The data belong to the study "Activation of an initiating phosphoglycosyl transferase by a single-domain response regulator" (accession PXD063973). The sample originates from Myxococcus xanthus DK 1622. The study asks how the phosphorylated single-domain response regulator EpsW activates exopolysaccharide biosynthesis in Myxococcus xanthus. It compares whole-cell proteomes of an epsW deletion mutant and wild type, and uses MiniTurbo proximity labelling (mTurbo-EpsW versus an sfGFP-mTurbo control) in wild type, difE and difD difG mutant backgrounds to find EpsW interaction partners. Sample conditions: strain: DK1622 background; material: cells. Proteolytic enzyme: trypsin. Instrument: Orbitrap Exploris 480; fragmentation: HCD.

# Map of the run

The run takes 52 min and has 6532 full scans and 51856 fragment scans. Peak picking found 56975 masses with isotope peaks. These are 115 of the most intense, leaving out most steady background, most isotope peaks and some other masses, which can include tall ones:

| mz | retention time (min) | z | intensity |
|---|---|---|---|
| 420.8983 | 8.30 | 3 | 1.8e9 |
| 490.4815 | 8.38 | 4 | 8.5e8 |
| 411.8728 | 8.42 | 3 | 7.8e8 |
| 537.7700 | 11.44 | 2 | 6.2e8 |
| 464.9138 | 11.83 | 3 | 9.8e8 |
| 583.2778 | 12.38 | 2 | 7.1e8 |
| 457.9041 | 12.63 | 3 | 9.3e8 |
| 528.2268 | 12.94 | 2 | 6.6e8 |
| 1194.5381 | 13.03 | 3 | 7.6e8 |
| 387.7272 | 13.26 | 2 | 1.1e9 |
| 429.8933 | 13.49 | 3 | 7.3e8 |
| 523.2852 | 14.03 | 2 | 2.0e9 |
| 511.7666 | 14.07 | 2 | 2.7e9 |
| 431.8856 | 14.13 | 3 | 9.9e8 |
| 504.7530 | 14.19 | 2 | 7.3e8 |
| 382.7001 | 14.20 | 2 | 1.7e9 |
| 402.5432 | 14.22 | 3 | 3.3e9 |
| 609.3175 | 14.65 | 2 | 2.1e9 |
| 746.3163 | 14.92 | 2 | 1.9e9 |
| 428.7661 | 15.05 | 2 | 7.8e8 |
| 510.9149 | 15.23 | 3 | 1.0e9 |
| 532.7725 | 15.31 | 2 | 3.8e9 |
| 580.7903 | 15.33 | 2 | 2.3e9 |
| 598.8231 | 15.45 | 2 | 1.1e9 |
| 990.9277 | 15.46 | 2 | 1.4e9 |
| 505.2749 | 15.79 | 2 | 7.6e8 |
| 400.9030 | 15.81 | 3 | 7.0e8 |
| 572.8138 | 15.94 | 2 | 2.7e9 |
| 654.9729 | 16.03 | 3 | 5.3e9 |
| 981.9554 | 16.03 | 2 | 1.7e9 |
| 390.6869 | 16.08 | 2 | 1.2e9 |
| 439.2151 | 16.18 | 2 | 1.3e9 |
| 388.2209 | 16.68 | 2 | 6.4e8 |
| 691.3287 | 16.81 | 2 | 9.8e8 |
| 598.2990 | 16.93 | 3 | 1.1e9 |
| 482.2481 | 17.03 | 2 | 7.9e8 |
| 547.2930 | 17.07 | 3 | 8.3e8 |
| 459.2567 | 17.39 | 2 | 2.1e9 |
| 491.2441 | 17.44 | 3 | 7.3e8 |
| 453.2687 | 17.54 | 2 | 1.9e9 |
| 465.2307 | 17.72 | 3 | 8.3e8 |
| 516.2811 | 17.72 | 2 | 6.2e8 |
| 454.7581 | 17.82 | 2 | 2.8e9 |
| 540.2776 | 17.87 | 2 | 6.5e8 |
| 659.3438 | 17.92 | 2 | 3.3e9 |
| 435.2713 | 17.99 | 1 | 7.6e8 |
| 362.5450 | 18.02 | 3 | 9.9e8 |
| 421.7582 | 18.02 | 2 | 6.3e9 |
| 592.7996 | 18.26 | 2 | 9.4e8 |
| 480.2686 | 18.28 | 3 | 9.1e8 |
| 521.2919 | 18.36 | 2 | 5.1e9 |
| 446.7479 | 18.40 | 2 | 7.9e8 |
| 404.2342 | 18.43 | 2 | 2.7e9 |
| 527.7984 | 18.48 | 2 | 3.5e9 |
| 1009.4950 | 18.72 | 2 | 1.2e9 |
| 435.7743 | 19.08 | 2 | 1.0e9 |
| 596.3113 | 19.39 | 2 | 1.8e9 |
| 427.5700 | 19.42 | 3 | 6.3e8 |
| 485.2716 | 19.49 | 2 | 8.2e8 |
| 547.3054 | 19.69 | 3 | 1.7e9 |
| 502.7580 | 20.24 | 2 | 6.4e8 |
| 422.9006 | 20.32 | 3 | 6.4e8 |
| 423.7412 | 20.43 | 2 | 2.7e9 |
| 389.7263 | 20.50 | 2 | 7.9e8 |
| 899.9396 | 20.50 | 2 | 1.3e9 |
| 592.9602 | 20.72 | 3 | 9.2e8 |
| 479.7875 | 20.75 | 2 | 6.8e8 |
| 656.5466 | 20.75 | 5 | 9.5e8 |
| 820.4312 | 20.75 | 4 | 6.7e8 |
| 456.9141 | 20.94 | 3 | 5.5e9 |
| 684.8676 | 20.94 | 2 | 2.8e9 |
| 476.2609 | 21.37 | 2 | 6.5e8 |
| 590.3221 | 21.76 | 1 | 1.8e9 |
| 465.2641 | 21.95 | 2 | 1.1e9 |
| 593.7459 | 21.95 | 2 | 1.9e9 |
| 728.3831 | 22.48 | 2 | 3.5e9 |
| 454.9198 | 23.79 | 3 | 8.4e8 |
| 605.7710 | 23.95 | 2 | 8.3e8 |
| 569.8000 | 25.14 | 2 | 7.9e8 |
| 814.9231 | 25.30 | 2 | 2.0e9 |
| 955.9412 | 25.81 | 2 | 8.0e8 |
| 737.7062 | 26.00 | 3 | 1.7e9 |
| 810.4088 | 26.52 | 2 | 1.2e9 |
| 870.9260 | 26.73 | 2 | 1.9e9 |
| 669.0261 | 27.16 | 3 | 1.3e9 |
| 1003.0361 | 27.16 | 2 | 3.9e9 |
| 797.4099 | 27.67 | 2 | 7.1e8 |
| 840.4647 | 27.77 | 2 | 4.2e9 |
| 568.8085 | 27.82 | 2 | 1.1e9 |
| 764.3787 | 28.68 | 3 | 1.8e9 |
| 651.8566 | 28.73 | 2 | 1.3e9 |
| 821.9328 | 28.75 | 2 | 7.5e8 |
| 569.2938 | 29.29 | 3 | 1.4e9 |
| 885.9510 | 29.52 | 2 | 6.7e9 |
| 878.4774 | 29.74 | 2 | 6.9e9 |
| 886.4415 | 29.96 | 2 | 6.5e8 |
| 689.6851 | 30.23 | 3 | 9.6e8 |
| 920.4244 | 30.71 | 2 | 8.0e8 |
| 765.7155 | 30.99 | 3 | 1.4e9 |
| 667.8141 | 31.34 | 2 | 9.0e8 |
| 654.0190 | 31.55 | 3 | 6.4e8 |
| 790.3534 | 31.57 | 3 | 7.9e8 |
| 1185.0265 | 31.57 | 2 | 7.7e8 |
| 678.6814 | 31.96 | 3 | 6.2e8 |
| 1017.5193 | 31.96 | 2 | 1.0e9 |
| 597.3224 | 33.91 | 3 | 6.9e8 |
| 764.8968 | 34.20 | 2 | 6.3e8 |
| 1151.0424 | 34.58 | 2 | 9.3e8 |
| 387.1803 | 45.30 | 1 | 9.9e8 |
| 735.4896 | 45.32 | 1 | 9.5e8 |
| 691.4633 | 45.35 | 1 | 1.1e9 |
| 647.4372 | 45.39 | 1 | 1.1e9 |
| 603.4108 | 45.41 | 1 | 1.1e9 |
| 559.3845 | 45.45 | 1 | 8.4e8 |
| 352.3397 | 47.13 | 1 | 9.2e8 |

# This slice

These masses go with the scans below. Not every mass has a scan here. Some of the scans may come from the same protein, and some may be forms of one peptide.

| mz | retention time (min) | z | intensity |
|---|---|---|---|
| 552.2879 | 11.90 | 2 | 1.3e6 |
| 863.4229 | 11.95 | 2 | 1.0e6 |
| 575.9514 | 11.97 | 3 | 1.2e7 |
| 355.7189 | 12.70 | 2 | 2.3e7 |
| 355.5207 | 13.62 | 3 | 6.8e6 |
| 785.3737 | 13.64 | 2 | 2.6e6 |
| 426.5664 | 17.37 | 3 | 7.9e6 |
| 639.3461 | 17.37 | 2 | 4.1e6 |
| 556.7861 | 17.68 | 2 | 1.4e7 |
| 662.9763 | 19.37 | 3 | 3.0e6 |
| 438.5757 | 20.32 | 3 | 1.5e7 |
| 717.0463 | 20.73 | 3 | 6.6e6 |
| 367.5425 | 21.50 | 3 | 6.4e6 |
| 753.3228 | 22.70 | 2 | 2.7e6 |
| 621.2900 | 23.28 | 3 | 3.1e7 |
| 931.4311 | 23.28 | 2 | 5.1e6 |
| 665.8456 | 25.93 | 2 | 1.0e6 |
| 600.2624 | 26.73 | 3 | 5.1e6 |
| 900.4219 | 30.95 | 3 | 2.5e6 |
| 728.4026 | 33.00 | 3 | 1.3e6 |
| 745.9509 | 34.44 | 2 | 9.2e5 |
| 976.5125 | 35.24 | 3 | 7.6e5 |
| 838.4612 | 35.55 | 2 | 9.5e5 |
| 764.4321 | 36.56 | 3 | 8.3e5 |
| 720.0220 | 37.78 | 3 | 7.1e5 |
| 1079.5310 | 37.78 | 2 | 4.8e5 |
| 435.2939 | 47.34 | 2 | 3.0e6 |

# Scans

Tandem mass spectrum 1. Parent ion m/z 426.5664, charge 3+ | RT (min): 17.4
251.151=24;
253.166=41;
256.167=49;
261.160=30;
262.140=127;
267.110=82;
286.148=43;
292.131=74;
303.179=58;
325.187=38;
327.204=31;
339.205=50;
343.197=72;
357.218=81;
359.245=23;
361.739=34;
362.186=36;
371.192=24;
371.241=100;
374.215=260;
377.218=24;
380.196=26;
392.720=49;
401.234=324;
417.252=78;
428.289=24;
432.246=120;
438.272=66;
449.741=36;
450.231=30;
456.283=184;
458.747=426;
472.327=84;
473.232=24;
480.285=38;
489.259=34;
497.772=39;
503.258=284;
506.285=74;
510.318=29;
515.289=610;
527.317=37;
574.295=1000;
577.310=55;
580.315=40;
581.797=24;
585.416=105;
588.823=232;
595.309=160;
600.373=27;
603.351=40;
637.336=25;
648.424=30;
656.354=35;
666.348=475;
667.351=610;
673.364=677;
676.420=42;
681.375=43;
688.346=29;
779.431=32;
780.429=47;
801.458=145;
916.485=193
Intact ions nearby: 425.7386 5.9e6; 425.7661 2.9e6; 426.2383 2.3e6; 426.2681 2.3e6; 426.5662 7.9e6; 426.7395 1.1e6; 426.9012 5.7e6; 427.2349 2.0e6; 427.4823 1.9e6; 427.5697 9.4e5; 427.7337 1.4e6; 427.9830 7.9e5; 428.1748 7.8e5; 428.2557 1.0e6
What each peak is:
ion	m/z
y2	303.18
y3	374.22
y4	503.26
y5	574.30
y6	673.36
y7	801.46
y7++	401.23
y8	916.49
y8++	458.75
y9++	515.29
y10++	588.82
y2-NH3	286.15
y7-NH3++	392.72
y8-H2O++	449.74
y8-NH3++	450.23
y9-H2O++	506.29
y10-NH3++	580.32
int FI	261.16
int DKV	343.20
int VAEA	371.19
int IDKV	456.28
ID: TFIDKVAEAQR
Match confidence: 0.99
From: Glutamine synthetase (glnA, Q1DDV0)

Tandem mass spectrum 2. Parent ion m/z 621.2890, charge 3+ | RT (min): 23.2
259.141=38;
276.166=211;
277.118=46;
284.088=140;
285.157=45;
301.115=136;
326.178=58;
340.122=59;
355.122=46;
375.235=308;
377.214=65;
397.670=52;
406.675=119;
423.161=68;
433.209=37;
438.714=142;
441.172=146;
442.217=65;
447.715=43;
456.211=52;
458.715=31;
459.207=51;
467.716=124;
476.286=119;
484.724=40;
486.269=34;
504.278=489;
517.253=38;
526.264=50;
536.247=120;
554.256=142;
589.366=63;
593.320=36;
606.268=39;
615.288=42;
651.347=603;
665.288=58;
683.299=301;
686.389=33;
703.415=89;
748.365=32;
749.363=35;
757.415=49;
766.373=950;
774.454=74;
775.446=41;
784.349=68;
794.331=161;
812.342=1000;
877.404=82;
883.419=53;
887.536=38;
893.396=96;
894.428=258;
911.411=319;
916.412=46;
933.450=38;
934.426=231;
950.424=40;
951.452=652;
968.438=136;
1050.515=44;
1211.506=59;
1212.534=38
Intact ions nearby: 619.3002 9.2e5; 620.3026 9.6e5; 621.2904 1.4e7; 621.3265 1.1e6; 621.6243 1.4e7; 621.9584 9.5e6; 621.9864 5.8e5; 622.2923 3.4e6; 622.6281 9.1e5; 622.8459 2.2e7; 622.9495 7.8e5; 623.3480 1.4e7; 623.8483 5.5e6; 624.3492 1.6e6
What each peak is:
ion	m/z
y2	276.17
y3	375.24
y4	504.28
y5	651.35
y5++	326.18
y6	766.37
y7	894.43
y7++	447.72
y8	951.45
y9	1050.52
b3	340.12
b4	441.17
b5	554.26
b6	683.30
b7	812.34
b7++	406.68
b8	911.41
b8++	456.21
b9	968.44
b9++	484.72
b11	1211.51
b11++	606.27
y2-NH3	259.14
y4-H2O	486.27
y6-H2O	748.37
y7-NH3	877.40
y7-H2O++	438.71
y8-H2O	933.45
y8-NH3	934.43
y8-NH3++	467.72
y9-NH3++	517.25
b4-H2O	423.16
b5-H2O	536.25
b6-H2O	665.29
b7-H2O	794.33
b7-H2O++	397.67
b8-H2O	893.40
b9-H2O	950.42
a5	526.26
a7	784.35
a8	883.42
parent-H2O+++	615.29
int FE	277.12
int VGQ	285.16
int GQD	301.12
ID: SDHTLEEVGQDFEVTR
Match confidence: 0.99
From: RNA polymerase sigma factor RpoD (rpoD, P17531)

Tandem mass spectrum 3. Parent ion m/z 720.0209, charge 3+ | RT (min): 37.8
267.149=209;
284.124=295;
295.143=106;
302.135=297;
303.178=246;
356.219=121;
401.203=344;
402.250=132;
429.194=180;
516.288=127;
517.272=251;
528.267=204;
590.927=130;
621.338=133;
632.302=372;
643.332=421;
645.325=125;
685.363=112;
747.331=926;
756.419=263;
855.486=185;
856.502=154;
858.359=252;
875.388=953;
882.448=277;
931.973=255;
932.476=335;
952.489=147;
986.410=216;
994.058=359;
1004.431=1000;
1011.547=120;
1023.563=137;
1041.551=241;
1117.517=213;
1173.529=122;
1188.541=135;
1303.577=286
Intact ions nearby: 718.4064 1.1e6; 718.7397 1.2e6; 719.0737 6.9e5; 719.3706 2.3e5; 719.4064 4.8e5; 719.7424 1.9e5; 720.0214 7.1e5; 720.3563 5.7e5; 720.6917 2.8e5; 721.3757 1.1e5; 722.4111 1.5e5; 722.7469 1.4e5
What each peak is:
ion	m/z
y2	303.18
y3	402.25
y4	517.27
y5	632.30
y6	747.33
y7	875.39
y8	1004.43
y9	1117.52
y10	1188.54
y11	1303.58
b3	302.14
b4	401.20
b6	643.33
b7	756.42
b8	855.49
b10	1041.55
y7-NH3	858.36
y7-H2O++	429.19
y8-H2O	986.41
b3-H2O	284.12
int LEL	356.22
ID: ATEVLELVDALEQDDDVQR
Match confidence: 0.99
From: Probable transcriptional regulatory protein MXAN_7062 (MXAN_7062, Q1CWP8)

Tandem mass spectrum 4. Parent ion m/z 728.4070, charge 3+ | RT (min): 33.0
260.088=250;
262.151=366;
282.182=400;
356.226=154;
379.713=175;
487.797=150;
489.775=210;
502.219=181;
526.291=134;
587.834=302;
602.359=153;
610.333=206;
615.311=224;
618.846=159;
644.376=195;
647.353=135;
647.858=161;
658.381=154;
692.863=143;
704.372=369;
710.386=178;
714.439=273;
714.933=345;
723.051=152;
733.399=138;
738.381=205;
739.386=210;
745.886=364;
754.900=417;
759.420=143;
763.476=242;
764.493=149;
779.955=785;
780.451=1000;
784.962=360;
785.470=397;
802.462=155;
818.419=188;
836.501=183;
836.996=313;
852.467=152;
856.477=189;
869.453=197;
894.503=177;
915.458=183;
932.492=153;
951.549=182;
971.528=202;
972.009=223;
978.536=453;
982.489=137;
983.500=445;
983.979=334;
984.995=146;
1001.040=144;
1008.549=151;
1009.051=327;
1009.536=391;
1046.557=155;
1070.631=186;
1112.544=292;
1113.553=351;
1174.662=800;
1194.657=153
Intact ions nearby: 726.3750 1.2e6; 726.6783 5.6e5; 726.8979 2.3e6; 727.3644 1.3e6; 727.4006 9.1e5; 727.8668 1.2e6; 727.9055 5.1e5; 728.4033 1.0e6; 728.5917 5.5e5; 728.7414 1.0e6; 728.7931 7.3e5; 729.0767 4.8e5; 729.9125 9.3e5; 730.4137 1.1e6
What each peak is:
ion	m/z
y9	978.54
y9++	489.78
y11	1174.66
y11++	587.83
y12++	644.38
y15++	784.96
b3	260.09
b5	502.22
b6	615.31
y15++ isotope	785.47
ID: DGSLELLPALPVPEGRPTPPK
Match confidence: 0.90
From: Phenolphthiocerol/phthiocerol polyketide synthase subunit E (MXAN_4001, Q1D592)

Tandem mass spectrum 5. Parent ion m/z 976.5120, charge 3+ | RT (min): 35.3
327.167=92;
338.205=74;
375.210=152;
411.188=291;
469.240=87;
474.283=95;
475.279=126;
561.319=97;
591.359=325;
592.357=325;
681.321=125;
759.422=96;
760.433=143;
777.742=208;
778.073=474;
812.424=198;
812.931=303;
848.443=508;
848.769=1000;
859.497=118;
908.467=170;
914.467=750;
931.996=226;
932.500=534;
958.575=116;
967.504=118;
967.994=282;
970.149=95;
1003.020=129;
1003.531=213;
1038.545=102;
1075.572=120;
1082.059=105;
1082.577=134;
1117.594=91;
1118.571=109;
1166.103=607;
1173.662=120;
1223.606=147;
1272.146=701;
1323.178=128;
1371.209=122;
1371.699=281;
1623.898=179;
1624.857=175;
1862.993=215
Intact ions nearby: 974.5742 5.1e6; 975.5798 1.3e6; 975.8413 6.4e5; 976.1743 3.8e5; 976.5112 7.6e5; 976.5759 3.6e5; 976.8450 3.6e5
What each peak is:
ion	m/z
y3	474.28
y4	561.32
y10	1173.66
y17	1862.99
y17++	932.00
y18++	967.50
y19++	1003.02
y20++	1038.55
y21++	1082.06
y22++	1117.59
y23++	1166.10
y24++	1223.61
y25++	1272.15
y27++	1371.21
y27+++	914.47
b18++	812.42
y12-H2O	1371.70
parent-NH3+++	970.15
int PASA	327.17
int PTPD	411.19
int PASAAA	469.24
b18++ isotope	812.93
y17++ isotope	932.50
ID: ALPTPDPASAAAPAAPHSEVEATLVSLWR as its M+2 isotope
Match confidence: 0.99
From: Phenolphthiocerol/phthiocerol polyketide synthase subunit E (MXAN_4001, Q1D592)

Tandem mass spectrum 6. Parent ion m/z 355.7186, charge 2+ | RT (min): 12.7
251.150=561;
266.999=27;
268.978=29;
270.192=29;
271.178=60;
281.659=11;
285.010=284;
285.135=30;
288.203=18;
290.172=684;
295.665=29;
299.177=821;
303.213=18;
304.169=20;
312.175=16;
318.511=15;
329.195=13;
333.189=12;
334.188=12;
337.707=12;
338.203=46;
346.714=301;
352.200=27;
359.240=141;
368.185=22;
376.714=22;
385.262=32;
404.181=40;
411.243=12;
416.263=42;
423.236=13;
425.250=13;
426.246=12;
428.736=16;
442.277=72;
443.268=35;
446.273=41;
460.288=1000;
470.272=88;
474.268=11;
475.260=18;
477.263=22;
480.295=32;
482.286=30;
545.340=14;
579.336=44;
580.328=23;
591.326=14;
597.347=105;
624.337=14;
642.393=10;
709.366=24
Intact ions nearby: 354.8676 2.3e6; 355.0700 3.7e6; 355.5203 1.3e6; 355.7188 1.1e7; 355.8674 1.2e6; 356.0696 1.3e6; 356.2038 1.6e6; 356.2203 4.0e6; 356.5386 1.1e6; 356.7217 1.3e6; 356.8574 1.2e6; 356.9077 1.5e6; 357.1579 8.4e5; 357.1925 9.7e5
What each peak is: no ion series assigned
ID: none found

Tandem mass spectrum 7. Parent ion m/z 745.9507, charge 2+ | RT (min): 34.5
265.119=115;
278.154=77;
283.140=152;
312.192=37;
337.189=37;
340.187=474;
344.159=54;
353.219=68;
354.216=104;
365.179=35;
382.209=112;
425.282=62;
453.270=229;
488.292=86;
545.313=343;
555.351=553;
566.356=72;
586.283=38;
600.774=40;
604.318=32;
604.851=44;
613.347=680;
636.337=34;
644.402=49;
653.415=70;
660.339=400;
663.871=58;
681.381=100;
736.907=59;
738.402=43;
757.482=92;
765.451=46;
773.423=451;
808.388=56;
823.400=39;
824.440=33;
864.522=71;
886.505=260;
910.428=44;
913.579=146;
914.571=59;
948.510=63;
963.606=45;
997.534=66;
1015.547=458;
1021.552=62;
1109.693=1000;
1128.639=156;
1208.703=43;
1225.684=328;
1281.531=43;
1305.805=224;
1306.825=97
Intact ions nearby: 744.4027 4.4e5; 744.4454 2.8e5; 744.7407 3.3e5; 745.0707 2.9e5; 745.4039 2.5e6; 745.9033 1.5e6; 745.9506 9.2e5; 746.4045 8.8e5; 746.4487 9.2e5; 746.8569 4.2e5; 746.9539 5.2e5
What each peak is:
ion	m/z
y6	644.40
y7	757.48
y9	913.58
y11	1109.69
y11++	555.35
y13	1305.81
y13++	653.42
b3	283.14
b4	382.21
b4-NH3	365.18
b12-H2O	1128.64
a4	354.22
int VPVG	353.22
ID: GQPVPVGVIGELVVK
Match confidence: 0.90
From: Phenolphthiocerol/phthiocerol polyketide synthase subunit E (MXAN_4001, Q1D592)

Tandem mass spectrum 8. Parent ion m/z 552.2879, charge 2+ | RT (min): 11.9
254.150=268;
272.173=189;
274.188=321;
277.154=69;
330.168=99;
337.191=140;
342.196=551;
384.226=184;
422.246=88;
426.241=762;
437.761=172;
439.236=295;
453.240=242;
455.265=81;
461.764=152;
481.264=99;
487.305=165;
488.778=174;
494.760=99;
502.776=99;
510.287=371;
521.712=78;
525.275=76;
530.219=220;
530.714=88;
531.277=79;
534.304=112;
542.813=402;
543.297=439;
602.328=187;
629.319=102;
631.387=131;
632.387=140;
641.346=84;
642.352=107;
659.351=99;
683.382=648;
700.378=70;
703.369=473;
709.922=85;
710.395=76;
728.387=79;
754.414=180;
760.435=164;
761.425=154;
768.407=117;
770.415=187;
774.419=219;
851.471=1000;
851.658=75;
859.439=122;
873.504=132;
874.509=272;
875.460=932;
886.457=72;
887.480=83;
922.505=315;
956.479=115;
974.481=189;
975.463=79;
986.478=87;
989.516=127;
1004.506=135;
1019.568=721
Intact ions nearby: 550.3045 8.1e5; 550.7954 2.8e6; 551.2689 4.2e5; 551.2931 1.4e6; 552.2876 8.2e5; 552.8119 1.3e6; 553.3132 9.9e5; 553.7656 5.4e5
What each peak is:
ion	m/z
y2	274.19
y4	487.31
y5	602.33
y6	703.37
y7	774.42
y8	875.46
y9	1004.51
b3	330.17
ID: VETATDNVVR
Match confidence: 0.99
From: Probable transcriptional regulatory protein MXAN_7062 (MXAN_7062, Q1CWP8)

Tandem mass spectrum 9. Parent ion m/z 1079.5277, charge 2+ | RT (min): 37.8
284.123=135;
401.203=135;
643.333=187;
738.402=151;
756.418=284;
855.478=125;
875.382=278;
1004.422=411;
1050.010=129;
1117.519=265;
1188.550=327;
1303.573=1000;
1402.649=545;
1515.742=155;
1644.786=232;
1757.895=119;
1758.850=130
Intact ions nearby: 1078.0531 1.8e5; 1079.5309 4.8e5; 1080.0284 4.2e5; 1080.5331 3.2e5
The same neutral mass as scan 3, at another charge and at about the same time. Recurring here: that scan's b6, b7, b8, y7, y8, y9, y10 and y11.
What each peak is:
ion	m/z
y7	875.38
y8	1004.42
y9	1117.52
y10	1188.55
y11	1303.57
y12	1402.65
y13	1515.74
y14	1644.79
b4	401.20
b6	643.33
b7	756.42
b8	855.48
b3-H2O	284.12
b7-H2O	738.40
ID: ATEVLELVDALEQDDDVQR
Match confidence: 0.99
From: Probable transcriptional regulatory protein MXAN_7062 (MXAN_7062, Q1CWP8)

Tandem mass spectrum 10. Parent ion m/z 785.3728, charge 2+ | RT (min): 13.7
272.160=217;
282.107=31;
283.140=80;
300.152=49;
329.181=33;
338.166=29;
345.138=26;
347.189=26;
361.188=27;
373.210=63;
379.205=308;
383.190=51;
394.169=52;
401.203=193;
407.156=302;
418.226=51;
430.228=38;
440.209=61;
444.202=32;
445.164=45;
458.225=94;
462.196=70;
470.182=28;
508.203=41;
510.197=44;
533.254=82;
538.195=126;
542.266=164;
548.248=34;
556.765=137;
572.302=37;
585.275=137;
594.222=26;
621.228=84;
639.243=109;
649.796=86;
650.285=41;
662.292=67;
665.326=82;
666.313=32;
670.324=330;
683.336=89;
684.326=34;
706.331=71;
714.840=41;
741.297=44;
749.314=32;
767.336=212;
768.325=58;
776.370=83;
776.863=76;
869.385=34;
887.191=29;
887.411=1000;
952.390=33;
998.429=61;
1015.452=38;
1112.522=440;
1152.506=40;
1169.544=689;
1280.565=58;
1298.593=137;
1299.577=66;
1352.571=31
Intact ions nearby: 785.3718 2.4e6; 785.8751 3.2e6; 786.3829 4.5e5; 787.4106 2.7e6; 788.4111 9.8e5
What each peak is:
ion	m/z
y3	347.19
y4	418.23
y5	533.25
y6	662.29
y8	887.41
y8++	444.20
y9	1015.45
y10	1112.52
y10++	556.77
y11	1169.54
y11++	585.28
y12	1298.59
y12++	649.80
y13++	706.33
b3	272.16
b4	401.20
b5	458.23
b7	683.34
b11	1152.51
b13	1352.57
y3-H2O	329.18
y8-H2O	869.39
y9-NH3	998.43
y10-NH3++	548.25
y12-H2O	1280.57
b4-H2O	383.19
b5-H2O	440.21
b7-H2O	665.33
b7-NH3	666.31
a4	373.21
a5	430.23
parent-H2O++	776.37
parent-NH3++	776.86
int GPQ	283.14
ID: TGLEGPQPQEDAEAK
Match confidence: 0.99
From: Glutamine synthetase (glnA, Q1DDV0)

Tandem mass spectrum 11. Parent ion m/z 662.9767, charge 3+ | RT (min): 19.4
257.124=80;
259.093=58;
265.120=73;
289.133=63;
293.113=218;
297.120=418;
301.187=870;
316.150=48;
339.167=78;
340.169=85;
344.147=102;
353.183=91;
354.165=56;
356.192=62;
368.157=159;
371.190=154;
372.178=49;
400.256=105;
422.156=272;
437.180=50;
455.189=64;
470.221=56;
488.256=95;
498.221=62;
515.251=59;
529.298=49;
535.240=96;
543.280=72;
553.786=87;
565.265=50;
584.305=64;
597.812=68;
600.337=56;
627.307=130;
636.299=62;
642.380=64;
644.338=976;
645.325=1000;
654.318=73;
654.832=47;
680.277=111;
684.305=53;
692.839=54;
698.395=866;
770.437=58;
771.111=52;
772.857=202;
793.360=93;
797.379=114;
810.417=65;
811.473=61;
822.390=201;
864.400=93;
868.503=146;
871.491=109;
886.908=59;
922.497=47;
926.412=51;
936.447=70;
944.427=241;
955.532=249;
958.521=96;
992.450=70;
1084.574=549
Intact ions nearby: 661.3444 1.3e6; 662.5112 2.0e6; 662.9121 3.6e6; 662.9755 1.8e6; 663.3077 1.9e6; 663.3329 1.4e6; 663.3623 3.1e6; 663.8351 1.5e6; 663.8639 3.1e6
What each peak is: no ion series assigned
ID: unknown
Several fragments fit a peptide of similar m/z: LQESGLPLGQQR, charge 2, m/z 663.36; its peaks: b3 371.19, y4 488.26, y6 698.40, y7 811.47, y8 868.50, y9 955.53, y10 1084.57

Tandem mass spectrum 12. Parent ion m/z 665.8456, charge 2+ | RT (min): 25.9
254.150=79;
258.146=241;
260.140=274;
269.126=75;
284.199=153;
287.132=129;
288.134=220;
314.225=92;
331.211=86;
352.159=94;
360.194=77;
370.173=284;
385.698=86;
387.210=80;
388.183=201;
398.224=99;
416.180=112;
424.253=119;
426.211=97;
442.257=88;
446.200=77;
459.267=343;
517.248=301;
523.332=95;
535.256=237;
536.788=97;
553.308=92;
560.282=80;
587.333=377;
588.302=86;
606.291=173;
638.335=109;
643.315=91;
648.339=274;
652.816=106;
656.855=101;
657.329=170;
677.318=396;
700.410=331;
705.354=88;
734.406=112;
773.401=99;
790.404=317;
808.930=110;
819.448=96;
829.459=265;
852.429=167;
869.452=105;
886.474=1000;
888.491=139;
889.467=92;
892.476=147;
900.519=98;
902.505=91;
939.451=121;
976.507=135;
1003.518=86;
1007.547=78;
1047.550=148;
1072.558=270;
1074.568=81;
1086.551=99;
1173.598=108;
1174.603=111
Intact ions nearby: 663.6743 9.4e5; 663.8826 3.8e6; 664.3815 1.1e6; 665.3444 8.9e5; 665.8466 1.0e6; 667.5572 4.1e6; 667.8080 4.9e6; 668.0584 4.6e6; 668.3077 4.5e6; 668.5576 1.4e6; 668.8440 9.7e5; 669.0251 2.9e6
What each peak is:
ion	m/z
y3	331.21
y5	459.27
y6	587.33
y7	700.41
y8	829.46
y9	886.47
y10	1072.56
y10++	536.79
y11	1173.60
b3	258.15
y9-NH3	869.45
b4-H2O	426.21
y11 isotope	1174.60
ID: GVTWGELQGAVGR as its M+1 isotope
Match confidence: 0.90
From: Phenolphthiocerol/phthiocerol polyketide synthase subunit E (MXAN_4001, Q1D592)

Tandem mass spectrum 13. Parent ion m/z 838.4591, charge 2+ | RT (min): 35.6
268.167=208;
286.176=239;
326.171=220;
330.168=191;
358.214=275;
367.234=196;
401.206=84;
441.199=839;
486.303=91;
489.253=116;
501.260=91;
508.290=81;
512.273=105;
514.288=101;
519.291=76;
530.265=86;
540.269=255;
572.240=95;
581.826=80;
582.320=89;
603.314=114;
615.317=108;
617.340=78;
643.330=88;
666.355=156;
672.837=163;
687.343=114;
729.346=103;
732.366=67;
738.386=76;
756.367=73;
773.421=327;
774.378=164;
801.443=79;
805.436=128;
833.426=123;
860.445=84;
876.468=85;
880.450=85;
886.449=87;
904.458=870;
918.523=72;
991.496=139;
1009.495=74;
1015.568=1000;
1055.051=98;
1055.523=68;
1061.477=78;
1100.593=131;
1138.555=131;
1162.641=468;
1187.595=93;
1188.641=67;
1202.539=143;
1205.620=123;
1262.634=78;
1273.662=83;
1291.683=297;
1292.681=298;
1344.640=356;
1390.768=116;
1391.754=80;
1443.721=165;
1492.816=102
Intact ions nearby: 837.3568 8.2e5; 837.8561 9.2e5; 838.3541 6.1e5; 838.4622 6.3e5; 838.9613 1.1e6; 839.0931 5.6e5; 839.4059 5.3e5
What each peak is:
ion	m/z
y5	617.34
y7	805.44
y8	918.52
y9	1015.57
y9++	508.29
y10	1162.64
y10++	581.83
y11	1291.68
y12	1390.77
b3	286.18
b5	514.29
y6-NH3	687.34
y11-H2O	1273.66
b3-H2O	268.17
b4-H2O	367.23
int TVE	330.17
int FPI	358.21
y11 isotope	1292.68
ID: AITVEFPITSDELLK
Match confidence: 0.99
From: Heat-inducible transcription repressor HrcA (hrcA, Q1CXN0)

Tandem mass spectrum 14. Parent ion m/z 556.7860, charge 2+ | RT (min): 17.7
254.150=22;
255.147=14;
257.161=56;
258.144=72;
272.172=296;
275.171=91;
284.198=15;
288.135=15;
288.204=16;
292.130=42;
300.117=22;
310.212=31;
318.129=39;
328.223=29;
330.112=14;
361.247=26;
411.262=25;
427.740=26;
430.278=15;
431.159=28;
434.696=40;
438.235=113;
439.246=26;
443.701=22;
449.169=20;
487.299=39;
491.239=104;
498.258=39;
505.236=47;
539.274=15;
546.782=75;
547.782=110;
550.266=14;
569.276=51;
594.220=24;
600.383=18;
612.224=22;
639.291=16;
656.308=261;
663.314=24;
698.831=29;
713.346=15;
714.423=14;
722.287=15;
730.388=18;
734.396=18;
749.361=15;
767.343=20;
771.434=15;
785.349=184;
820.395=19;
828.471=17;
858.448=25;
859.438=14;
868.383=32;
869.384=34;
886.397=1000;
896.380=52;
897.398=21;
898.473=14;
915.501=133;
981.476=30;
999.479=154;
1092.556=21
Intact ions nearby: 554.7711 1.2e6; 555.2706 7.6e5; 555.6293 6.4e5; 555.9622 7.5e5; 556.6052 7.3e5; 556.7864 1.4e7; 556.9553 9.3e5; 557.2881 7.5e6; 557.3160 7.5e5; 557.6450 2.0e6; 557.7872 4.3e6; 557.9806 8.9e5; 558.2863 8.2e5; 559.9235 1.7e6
What each peak is:
ion	m/z
y2	275.17
y3	438.24
y4	569.28
y5	656.31
y6	785.35
y7	886.40
y7++	443.70
y8	999.48
b3	328.22
y2-H2O	257.16
y2-NH3	258.14
y6-H2O	767.34
y7-H2O	868.38
y7-H2O++	434.70
y8-H2O	981.48
y8-H2O++	491.24
b3-H2O	310.21
b7-H2O	820.40
parent-H2O++	547.78
int YQ	292.13
int TES-H2O	300.12
int TES	318.13
int TESM	449.17
y7-H2O isotope	869.38
ID: LLTESMYQK
Match confidence: 0.99
From: Glutamine synthetase (glnA, Q1DDV0)
Further peaks fit a co-eluting peptide: VVSNNLGAAIR, charge 2, m/z 557.32; its peaks: y2 288.20, y4 430.28, y5 487.30, y6 600.38, y7 714.42, y8 828.47, y9 915.50

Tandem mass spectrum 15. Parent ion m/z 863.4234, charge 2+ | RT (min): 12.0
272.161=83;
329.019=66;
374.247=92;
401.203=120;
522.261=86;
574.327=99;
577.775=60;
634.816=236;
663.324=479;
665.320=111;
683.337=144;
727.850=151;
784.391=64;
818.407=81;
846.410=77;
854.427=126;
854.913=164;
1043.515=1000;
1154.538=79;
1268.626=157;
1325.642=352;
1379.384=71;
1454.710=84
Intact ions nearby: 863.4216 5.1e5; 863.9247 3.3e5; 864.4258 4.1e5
Compared with scan 10, this peptide measures about 156.10 Da heavier. Shared peaks include scan 10's b3, b4 and b7. Moved by the same mass, divided by the ion's charge: that scan's y4 to 574.33 (y5 here), y6 to 818.41 (y7 here), y8 to 1043.52 (y9 here), y8++ to 522.26 (y9++ here), y10 to 1268.63 (y11 here).
What each peak is:
ion	m/z
y3	374.25
y5	574.33
y7	818.41
y9	1043.52
y9++	522.26
y11	1268.63
y11++	634.82
y12	1325.64
y12++	663.32
y13++	727.85
y14++	784.39
b3	272.16
b4	401.20
b7	683.34
y10-NH3	1154.54
y10-NH3++	577.78
b7-H2O	665.32
parent-H2O++	854.43
parent-NH3++	854.91
ID: TGLEGPQPQEDAEAKR
Match confidence: 0.99
From: Glutamine synthetase (glnA, Q1DDV0)

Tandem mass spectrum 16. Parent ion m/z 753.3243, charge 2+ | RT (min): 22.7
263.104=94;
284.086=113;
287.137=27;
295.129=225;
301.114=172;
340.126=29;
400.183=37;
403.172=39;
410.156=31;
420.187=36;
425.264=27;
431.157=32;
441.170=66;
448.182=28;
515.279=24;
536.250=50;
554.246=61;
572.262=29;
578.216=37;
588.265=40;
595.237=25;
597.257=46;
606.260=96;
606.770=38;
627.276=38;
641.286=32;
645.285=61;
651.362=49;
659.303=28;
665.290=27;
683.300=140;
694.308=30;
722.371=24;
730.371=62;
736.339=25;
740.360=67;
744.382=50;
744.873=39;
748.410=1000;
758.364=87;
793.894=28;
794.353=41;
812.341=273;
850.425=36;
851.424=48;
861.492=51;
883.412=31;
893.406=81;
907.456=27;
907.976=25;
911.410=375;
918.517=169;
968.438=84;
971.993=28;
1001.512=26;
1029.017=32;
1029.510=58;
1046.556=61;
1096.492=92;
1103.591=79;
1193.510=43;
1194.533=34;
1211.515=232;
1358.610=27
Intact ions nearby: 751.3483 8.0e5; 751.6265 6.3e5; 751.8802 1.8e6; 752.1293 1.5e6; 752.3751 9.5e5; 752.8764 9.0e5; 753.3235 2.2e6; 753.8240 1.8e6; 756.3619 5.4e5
Relative to scan 2, this peptide measures about 356.21 Da lighter. The peaks in common include scan 2's b3, b4, b6, b7, b8, b9, b11 and b11++. Moved by the same mass: that scan's y5 to 295.13 (y2 here), y6 to 410.16 (y3 here), y8 to 595.24 (y5 here), y9 to 694.31 (y6 here).
What each peak is:
ion	m/z
y2	295.13
y3	410.16
y5	595.24
y6	694.31
b3	340.13
b4	441.17
b6	683.30
b7	812.34
b8	911.41
b9	968.44
b10	1096.49
b11	1211.52
b11++	606.26
y5-NH3	578.22
b5-H2O	536.25
b6-H2O	665.29
b8-H2O	893.41
b11-H2O	1193.51
b11-H2O++	597.26
a8	883.41
int GQD	301.11
int VGQD	400.18
int GQDF	448.18
ID: SDHTLEEVGQDFE
Match confidence: 0.99
From: RNA polymerase sigma factor RpoD (rpoD, P17531)

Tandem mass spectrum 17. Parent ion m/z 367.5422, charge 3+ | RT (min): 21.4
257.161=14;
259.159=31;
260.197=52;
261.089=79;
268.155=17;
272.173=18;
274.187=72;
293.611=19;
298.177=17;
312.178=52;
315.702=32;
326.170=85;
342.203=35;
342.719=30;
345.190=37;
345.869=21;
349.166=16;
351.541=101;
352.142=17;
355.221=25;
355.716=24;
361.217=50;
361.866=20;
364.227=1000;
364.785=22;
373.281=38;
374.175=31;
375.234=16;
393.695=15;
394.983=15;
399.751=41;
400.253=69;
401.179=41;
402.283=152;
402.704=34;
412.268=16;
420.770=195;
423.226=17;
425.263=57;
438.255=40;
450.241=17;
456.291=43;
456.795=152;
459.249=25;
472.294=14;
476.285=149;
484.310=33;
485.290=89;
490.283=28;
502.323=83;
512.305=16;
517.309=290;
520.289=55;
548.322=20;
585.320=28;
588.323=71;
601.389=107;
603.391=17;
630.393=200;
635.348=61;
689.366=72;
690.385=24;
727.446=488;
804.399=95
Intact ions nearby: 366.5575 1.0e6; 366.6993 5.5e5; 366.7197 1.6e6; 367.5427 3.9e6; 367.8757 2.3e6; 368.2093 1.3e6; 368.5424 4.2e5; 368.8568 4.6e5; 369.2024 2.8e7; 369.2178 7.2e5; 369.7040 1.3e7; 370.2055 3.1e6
What each peak is:
ion	m/z
y2	274.19
y3	402.28
y4	517.31
y4++	259.16
y5	630.39
y5++	315.70
y6	727.45
y6++	364.23
y7++	420.77
y8++	485.29
b2	261.09
b3	374.18
y2-NH3	257.16
y6-H2O++	355.22
y6-NH3++	355.72
y8-H2O++	476.29
parent-NH3+++	361.87
int PLD	326.17
ID: MELPLDKVR
Match confidence: 0.99
From: RNA polymerase sigma factor RpoD (rpoD, P17531)

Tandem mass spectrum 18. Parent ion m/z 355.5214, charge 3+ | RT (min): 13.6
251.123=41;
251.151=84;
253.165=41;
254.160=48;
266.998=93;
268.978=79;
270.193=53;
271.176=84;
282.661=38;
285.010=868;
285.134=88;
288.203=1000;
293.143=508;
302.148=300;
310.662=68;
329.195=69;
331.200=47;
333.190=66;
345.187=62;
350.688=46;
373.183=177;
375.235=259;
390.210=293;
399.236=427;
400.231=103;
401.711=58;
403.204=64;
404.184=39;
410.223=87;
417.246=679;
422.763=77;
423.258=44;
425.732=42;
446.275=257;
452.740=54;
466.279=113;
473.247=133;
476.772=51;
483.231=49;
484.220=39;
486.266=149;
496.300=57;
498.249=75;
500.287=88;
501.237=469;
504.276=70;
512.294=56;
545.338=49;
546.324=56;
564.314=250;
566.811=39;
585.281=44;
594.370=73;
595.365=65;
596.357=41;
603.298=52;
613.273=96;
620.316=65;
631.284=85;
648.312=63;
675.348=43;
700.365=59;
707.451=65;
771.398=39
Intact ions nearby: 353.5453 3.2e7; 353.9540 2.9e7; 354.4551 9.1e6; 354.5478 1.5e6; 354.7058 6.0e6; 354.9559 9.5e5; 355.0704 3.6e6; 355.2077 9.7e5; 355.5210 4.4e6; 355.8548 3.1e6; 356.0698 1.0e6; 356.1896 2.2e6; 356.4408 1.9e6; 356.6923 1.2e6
What each peak is:
ion	m/z
y2	288.20
y3	417.25
y4	564.31
y4++	282.66
b3	373.18
b4++	251.12
b5	648.31
y2-H2O	270.19
y2-NH3	271.18
y3-H2O	399.24
y5-NH3	675.35
b4-H2O	483.23
b4-NH3	484.22
b5-NH3	631.28
a3	345.19
a5	620.32
ID: SREQFEIR
Match confidence: 0.98
From: Small ribosomal subunit protein uS10 (rpsJ, Q1D775)

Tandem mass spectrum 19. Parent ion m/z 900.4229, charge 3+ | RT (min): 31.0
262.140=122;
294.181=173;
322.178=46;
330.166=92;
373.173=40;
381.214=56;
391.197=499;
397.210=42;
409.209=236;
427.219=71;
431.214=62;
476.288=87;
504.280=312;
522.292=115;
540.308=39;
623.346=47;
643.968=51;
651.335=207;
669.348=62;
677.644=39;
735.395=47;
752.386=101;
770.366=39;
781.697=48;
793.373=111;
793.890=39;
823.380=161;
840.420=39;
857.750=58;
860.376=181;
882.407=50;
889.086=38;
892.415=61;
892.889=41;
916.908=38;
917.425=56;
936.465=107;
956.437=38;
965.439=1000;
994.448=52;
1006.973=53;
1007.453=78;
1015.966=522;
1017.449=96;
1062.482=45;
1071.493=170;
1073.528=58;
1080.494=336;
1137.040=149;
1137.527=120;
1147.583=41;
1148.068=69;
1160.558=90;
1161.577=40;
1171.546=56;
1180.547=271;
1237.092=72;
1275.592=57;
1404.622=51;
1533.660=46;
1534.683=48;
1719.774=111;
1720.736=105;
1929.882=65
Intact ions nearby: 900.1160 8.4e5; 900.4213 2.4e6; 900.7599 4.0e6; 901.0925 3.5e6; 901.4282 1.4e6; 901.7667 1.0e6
What each peak is:
ion	m/z
y2	262.14
y5	651.34
y7	823.38
y8	936.47
y9	1073.53
y10	1160.56
y11	1275.59
y12	1404.62
y13	1533.66
y15++	860.38
y16++	916.91
y17	1929.88
y17++	965.44
y18++	1015.97
y19++	1080.49
y20++	1137.04
y21++	1180.55
y22++	1237.09
b4	427.22
b5	540.31
b6	669.35
b16++	882.41
y3-H2O	373.17
y17-H2O++	956.44
y18-H2O++	1006.97
y18-NH3++	1007.45
y19-H2O++	1071.49
y21-H2O++	1171.55
b3-H2O	322.18
b4-H2O	409.21
b5-H2O	522.29
b7-H2O	752.39
int SLE	330.17
int PIGE	397.21
int SLET	431.21
ID: EPISLETPIGEEEDSHLGDFIEDK
Match confidence: 0.99
From: RNA polymerase sigma factor RpoD (rpoD, P17531)

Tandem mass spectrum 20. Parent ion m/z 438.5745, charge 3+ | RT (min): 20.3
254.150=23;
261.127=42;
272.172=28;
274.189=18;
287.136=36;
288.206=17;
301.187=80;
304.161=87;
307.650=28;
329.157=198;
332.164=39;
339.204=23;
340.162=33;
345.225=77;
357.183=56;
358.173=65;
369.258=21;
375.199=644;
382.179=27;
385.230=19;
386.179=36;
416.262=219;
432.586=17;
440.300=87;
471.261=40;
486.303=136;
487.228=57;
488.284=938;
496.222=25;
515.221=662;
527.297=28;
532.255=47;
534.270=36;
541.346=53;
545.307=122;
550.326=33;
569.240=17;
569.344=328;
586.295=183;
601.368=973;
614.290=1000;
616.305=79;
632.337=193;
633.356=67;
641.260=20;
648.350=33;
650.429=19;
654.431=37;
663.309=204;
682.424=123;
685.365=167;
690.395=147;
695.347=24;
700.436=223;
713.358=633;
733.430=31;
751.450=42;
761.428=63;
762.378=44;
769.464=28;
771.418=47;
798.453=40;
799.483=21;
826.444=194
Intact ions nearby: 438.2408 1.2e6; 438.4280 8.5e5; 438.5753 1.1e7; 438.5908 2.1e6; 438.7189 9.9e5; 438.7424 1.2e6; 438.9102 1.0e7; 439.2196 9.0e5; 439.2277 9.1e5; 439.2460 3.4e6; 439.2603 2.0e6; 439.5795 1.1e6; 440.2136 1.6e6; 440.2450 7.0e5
What each peak is: no ion series assigned
ID: unidentified

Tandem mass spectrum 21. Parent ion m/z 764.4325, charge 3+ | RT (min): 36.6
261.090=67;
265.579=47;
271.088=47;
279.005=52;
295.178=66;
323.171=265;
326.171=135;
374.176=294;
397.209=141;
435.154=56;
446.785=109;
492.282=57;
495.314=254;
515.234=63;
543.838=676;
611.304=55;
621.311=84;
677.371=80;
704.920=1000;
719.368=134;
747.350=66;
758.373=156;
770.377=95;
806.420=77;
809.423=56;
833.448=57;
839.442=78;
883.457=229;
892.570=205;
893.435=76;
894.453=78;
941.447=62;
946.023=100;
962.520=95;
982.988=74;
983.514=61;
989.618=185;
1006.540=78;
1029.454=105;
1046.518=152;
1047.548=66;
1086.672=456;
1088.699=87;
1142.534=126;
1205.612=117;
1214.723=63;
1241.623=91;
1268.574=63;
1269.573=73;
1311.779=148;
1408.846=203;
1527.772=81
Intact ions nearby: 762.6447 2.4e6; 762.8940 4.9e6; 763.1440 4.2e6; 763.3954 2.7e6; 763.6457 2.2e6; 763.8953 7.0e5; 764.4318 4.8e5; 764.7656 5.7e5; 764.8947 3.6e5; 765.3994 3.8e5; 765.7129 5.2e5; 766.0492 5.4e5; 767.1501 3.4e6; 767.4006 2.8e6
What each peak is:
ion	m/z
y8	892.57
y8++	446.79
y9	989.62
y9++	495.31
y10	1086.67
y10++	543.84
y12	1214.72
y13	1311.78
y14	1408.85
y14++	704.92
b3	374.18
b8	883.46
b12	1205.61
b9-H2O	962.52
int ME	261.09
int APPG	323.17
int LPD	326.17
int PDLA	397.21
ID: LMELPDLAPPGAPPPLLLTHAK
Match confidence: 0.90
From: Phenolphthiocerol/phthiocerol polyketide synthase subunit E (MXAN_4001, Q1D592)

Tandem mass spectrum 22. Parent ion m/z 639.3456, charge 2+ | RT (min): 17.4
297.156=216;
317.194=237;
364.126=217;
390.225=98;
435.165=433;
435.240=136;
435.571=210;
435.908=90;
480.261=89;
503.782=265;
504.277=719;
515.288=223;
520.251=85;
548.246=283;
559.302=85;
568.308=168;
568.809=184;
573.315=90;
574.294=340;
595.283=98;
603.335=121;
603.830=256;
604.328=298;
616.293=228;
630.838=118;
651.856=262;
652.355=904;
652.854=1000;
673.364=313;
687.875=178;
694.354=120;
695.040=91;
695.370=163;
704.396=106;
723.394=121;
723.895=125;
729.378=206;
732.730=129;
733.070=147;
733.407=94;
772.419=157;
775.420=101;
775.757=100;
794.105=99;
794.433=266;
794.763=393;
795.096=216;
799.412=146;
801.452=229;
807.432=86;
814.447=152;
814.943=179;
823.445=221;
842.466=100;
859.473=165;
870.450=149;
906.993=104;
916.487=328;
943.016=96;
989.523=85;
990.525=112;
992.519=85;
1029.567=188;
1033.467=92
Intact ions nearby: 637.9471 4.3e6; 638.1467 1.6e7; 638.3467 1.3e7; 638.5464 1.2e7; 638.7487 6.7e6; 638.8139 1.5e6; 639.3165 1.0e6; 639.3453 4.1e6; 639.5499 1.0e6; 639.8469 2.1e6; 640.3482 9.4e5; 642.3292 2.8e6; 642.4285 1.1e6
The same neutral mass as scan 1, in a different charge state and at about the same time. Recurring here: scan 1's y5, y6, y7, y8 and y9++.
What each peak is:
ion	m/z
y5	574.29
y6	673.36
y7	801.45
y8	916.49
y9	1029.57
y9++	515.29
b6	704.40
parent-NH3++	630.84
ID: TFIDKVAEAQR
Match confidence: 0.90
From: Glutamine synthetase (glnA, Q1DDV0)
Further peaks fit a co-eluting peptide: VHKDDVLGQLNRPATPAAPAQPAGPRPNAAR, charge 5, m/z 637.95; its peaks: y3 317.19, b5 595.28, b6 694.35, b7 807.43, b9 992.52

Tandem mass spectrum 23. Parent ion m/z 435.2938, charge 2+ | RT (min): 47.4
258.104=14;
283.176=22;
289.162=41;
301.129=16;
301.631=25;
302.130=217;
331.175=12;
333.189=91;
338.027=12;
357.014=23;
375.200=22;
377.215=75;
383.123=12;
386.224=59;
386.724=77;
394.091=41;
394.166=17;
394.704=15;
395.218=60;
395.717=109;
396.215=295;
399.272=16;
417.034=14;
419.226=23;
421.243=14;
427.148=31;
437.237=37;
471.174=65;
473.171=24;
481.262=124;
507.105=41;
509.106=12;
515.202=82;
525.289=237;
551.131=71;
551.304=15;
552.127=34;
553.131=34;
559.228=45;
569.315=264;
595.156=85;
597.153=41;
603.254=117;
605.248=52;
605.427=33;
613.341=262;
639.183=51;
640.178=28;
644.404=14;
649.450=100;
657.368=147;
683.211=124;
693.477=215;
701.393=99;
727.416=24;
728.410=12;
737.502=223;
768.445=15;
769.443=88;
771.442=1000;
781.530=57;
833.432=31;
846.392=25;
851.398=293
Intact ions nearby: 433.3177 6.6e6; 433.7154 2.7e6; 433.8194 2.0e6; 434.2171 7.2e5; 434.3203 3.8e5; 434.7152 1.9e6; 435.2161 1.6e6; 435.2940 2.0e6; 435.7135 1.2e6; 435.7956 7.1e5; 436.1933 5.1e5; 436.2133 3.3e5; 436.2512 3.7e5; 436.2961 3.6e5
What each peak is: no ion series assigned
ID: not identified

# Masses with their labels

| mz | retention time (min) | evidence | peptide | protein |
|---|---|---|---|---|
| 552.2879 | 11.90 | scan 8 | VETATDNVVR | MXAN_7062 |
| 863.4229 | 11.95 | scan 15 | TGLEGPQPQEDAEAKR | glnA |
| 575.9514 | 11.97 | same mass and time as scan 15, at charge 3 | TGLEGPQPQEDAEAKR | glnA |
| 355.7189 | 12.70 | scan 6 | unknown | - |
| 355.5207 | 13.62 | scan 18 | SREQFEIR | rpsJ |
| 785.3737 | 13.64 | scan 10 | TGLEGPQPQEDAEAK | glnA |
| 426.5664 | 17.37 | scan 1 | TFIDKVAEAQR | glnA |
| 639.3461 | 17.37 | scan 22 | TFIDKVAEAQR | glnA |
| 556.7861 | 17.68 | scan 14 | LLTESMYQK | glnA |
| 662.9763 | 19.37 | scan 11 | unknown | - |
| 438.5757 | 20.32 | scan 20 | unknown | - |
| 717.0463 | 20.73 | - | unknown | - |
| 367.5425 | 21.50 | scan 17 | MELPLDKVR | rpoD |
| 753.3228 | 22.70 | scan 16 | SDHTLEEVGQDFE | rpoD |
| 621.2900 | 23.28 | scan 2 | SDHTLEEVGQDFEVTR | rpoD |
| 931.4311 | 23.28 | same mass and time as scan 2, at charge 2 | SDHTLEEVGQDFEVTR | rpoD |
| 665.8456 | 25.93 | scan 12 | GVTWGELQGAVGR as its M+1 isotope | Phenolphthiocerol/phthiocerol polyketide synthase subunit E (Q1D592) |
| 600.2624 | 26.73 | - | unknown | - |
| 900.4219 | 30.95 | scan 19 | EPISLETPIGEEEDSHLGDFIEDK | rpoD |
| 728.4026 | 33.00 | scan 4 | DGSLELLPALPVPEGRPTPPK | Phenolphthiocerol/phthiocerol polyketide synthase subunit E (Q1D592) |
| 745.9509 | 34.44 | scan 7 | GQPVPVGVIGELVVK | Phenolphthiocerol/phthiocerol polyketide synthase subunit E (Q1D592) |
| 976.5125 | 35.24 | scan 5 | ALPTPDPASAAAPAAPHSEVEATLVSLWR as its M+2 isotope | Phenolphthiocerol/phthiocerol polyketide synthase subunit E (Q1D592) |
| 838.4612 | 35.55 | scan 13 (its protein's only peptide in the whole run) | AITVEFPITSDELLK | hrcA (rests on one peptide) |
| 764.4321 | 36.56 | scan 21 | LMELPDLAPPGAPPPLLLTHAK | Phenolphthiocerol/phthiocerol polyketide synthase subunit E (Q1D592) |
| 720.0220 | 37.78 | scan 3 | ATEVLELVDALEQDDDVQR | MXAN_7062 |
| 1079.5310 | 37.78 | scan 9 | ATEVLELVDALEQDDDVQR | MXAN_7062 |
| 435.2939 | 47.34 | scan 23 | unknown | - |

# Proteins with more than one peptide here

- Scans 1, 10, 14, 15 and 22: 4 peptides of Glutamine synthetase (glnA, Q1DDV0). These scans cover residues 146-154, 204-214 and 390-405 of its 479 residues.
- Scans 2, 16, 17 and 19: 4 peptides of RNA polymerase sigma factor RpoD (rpoD, P17531). These scans cover residues 582-590, 598-621 and 664-679 of its 708 residues.
- Scans 3, 8 and 9: 2 peptides of Probable transcriptional regulatory protein MXAN_7062 (MXAN_7062, Q1CWP8). These scans cover residues 96-105 and 216-234 of its 240 residues.
- Scans 4, 5, 7, 12 and 21: 5 peptides of Phenolphthiocerol/phthiocerol polyketide synthase subunit E (MXAN_4001, Q1D592). These scans cover residues 1499-1511, 1559-1580, 2167-2181, 2222-2242 and 3213-3241 of its 3780 residues.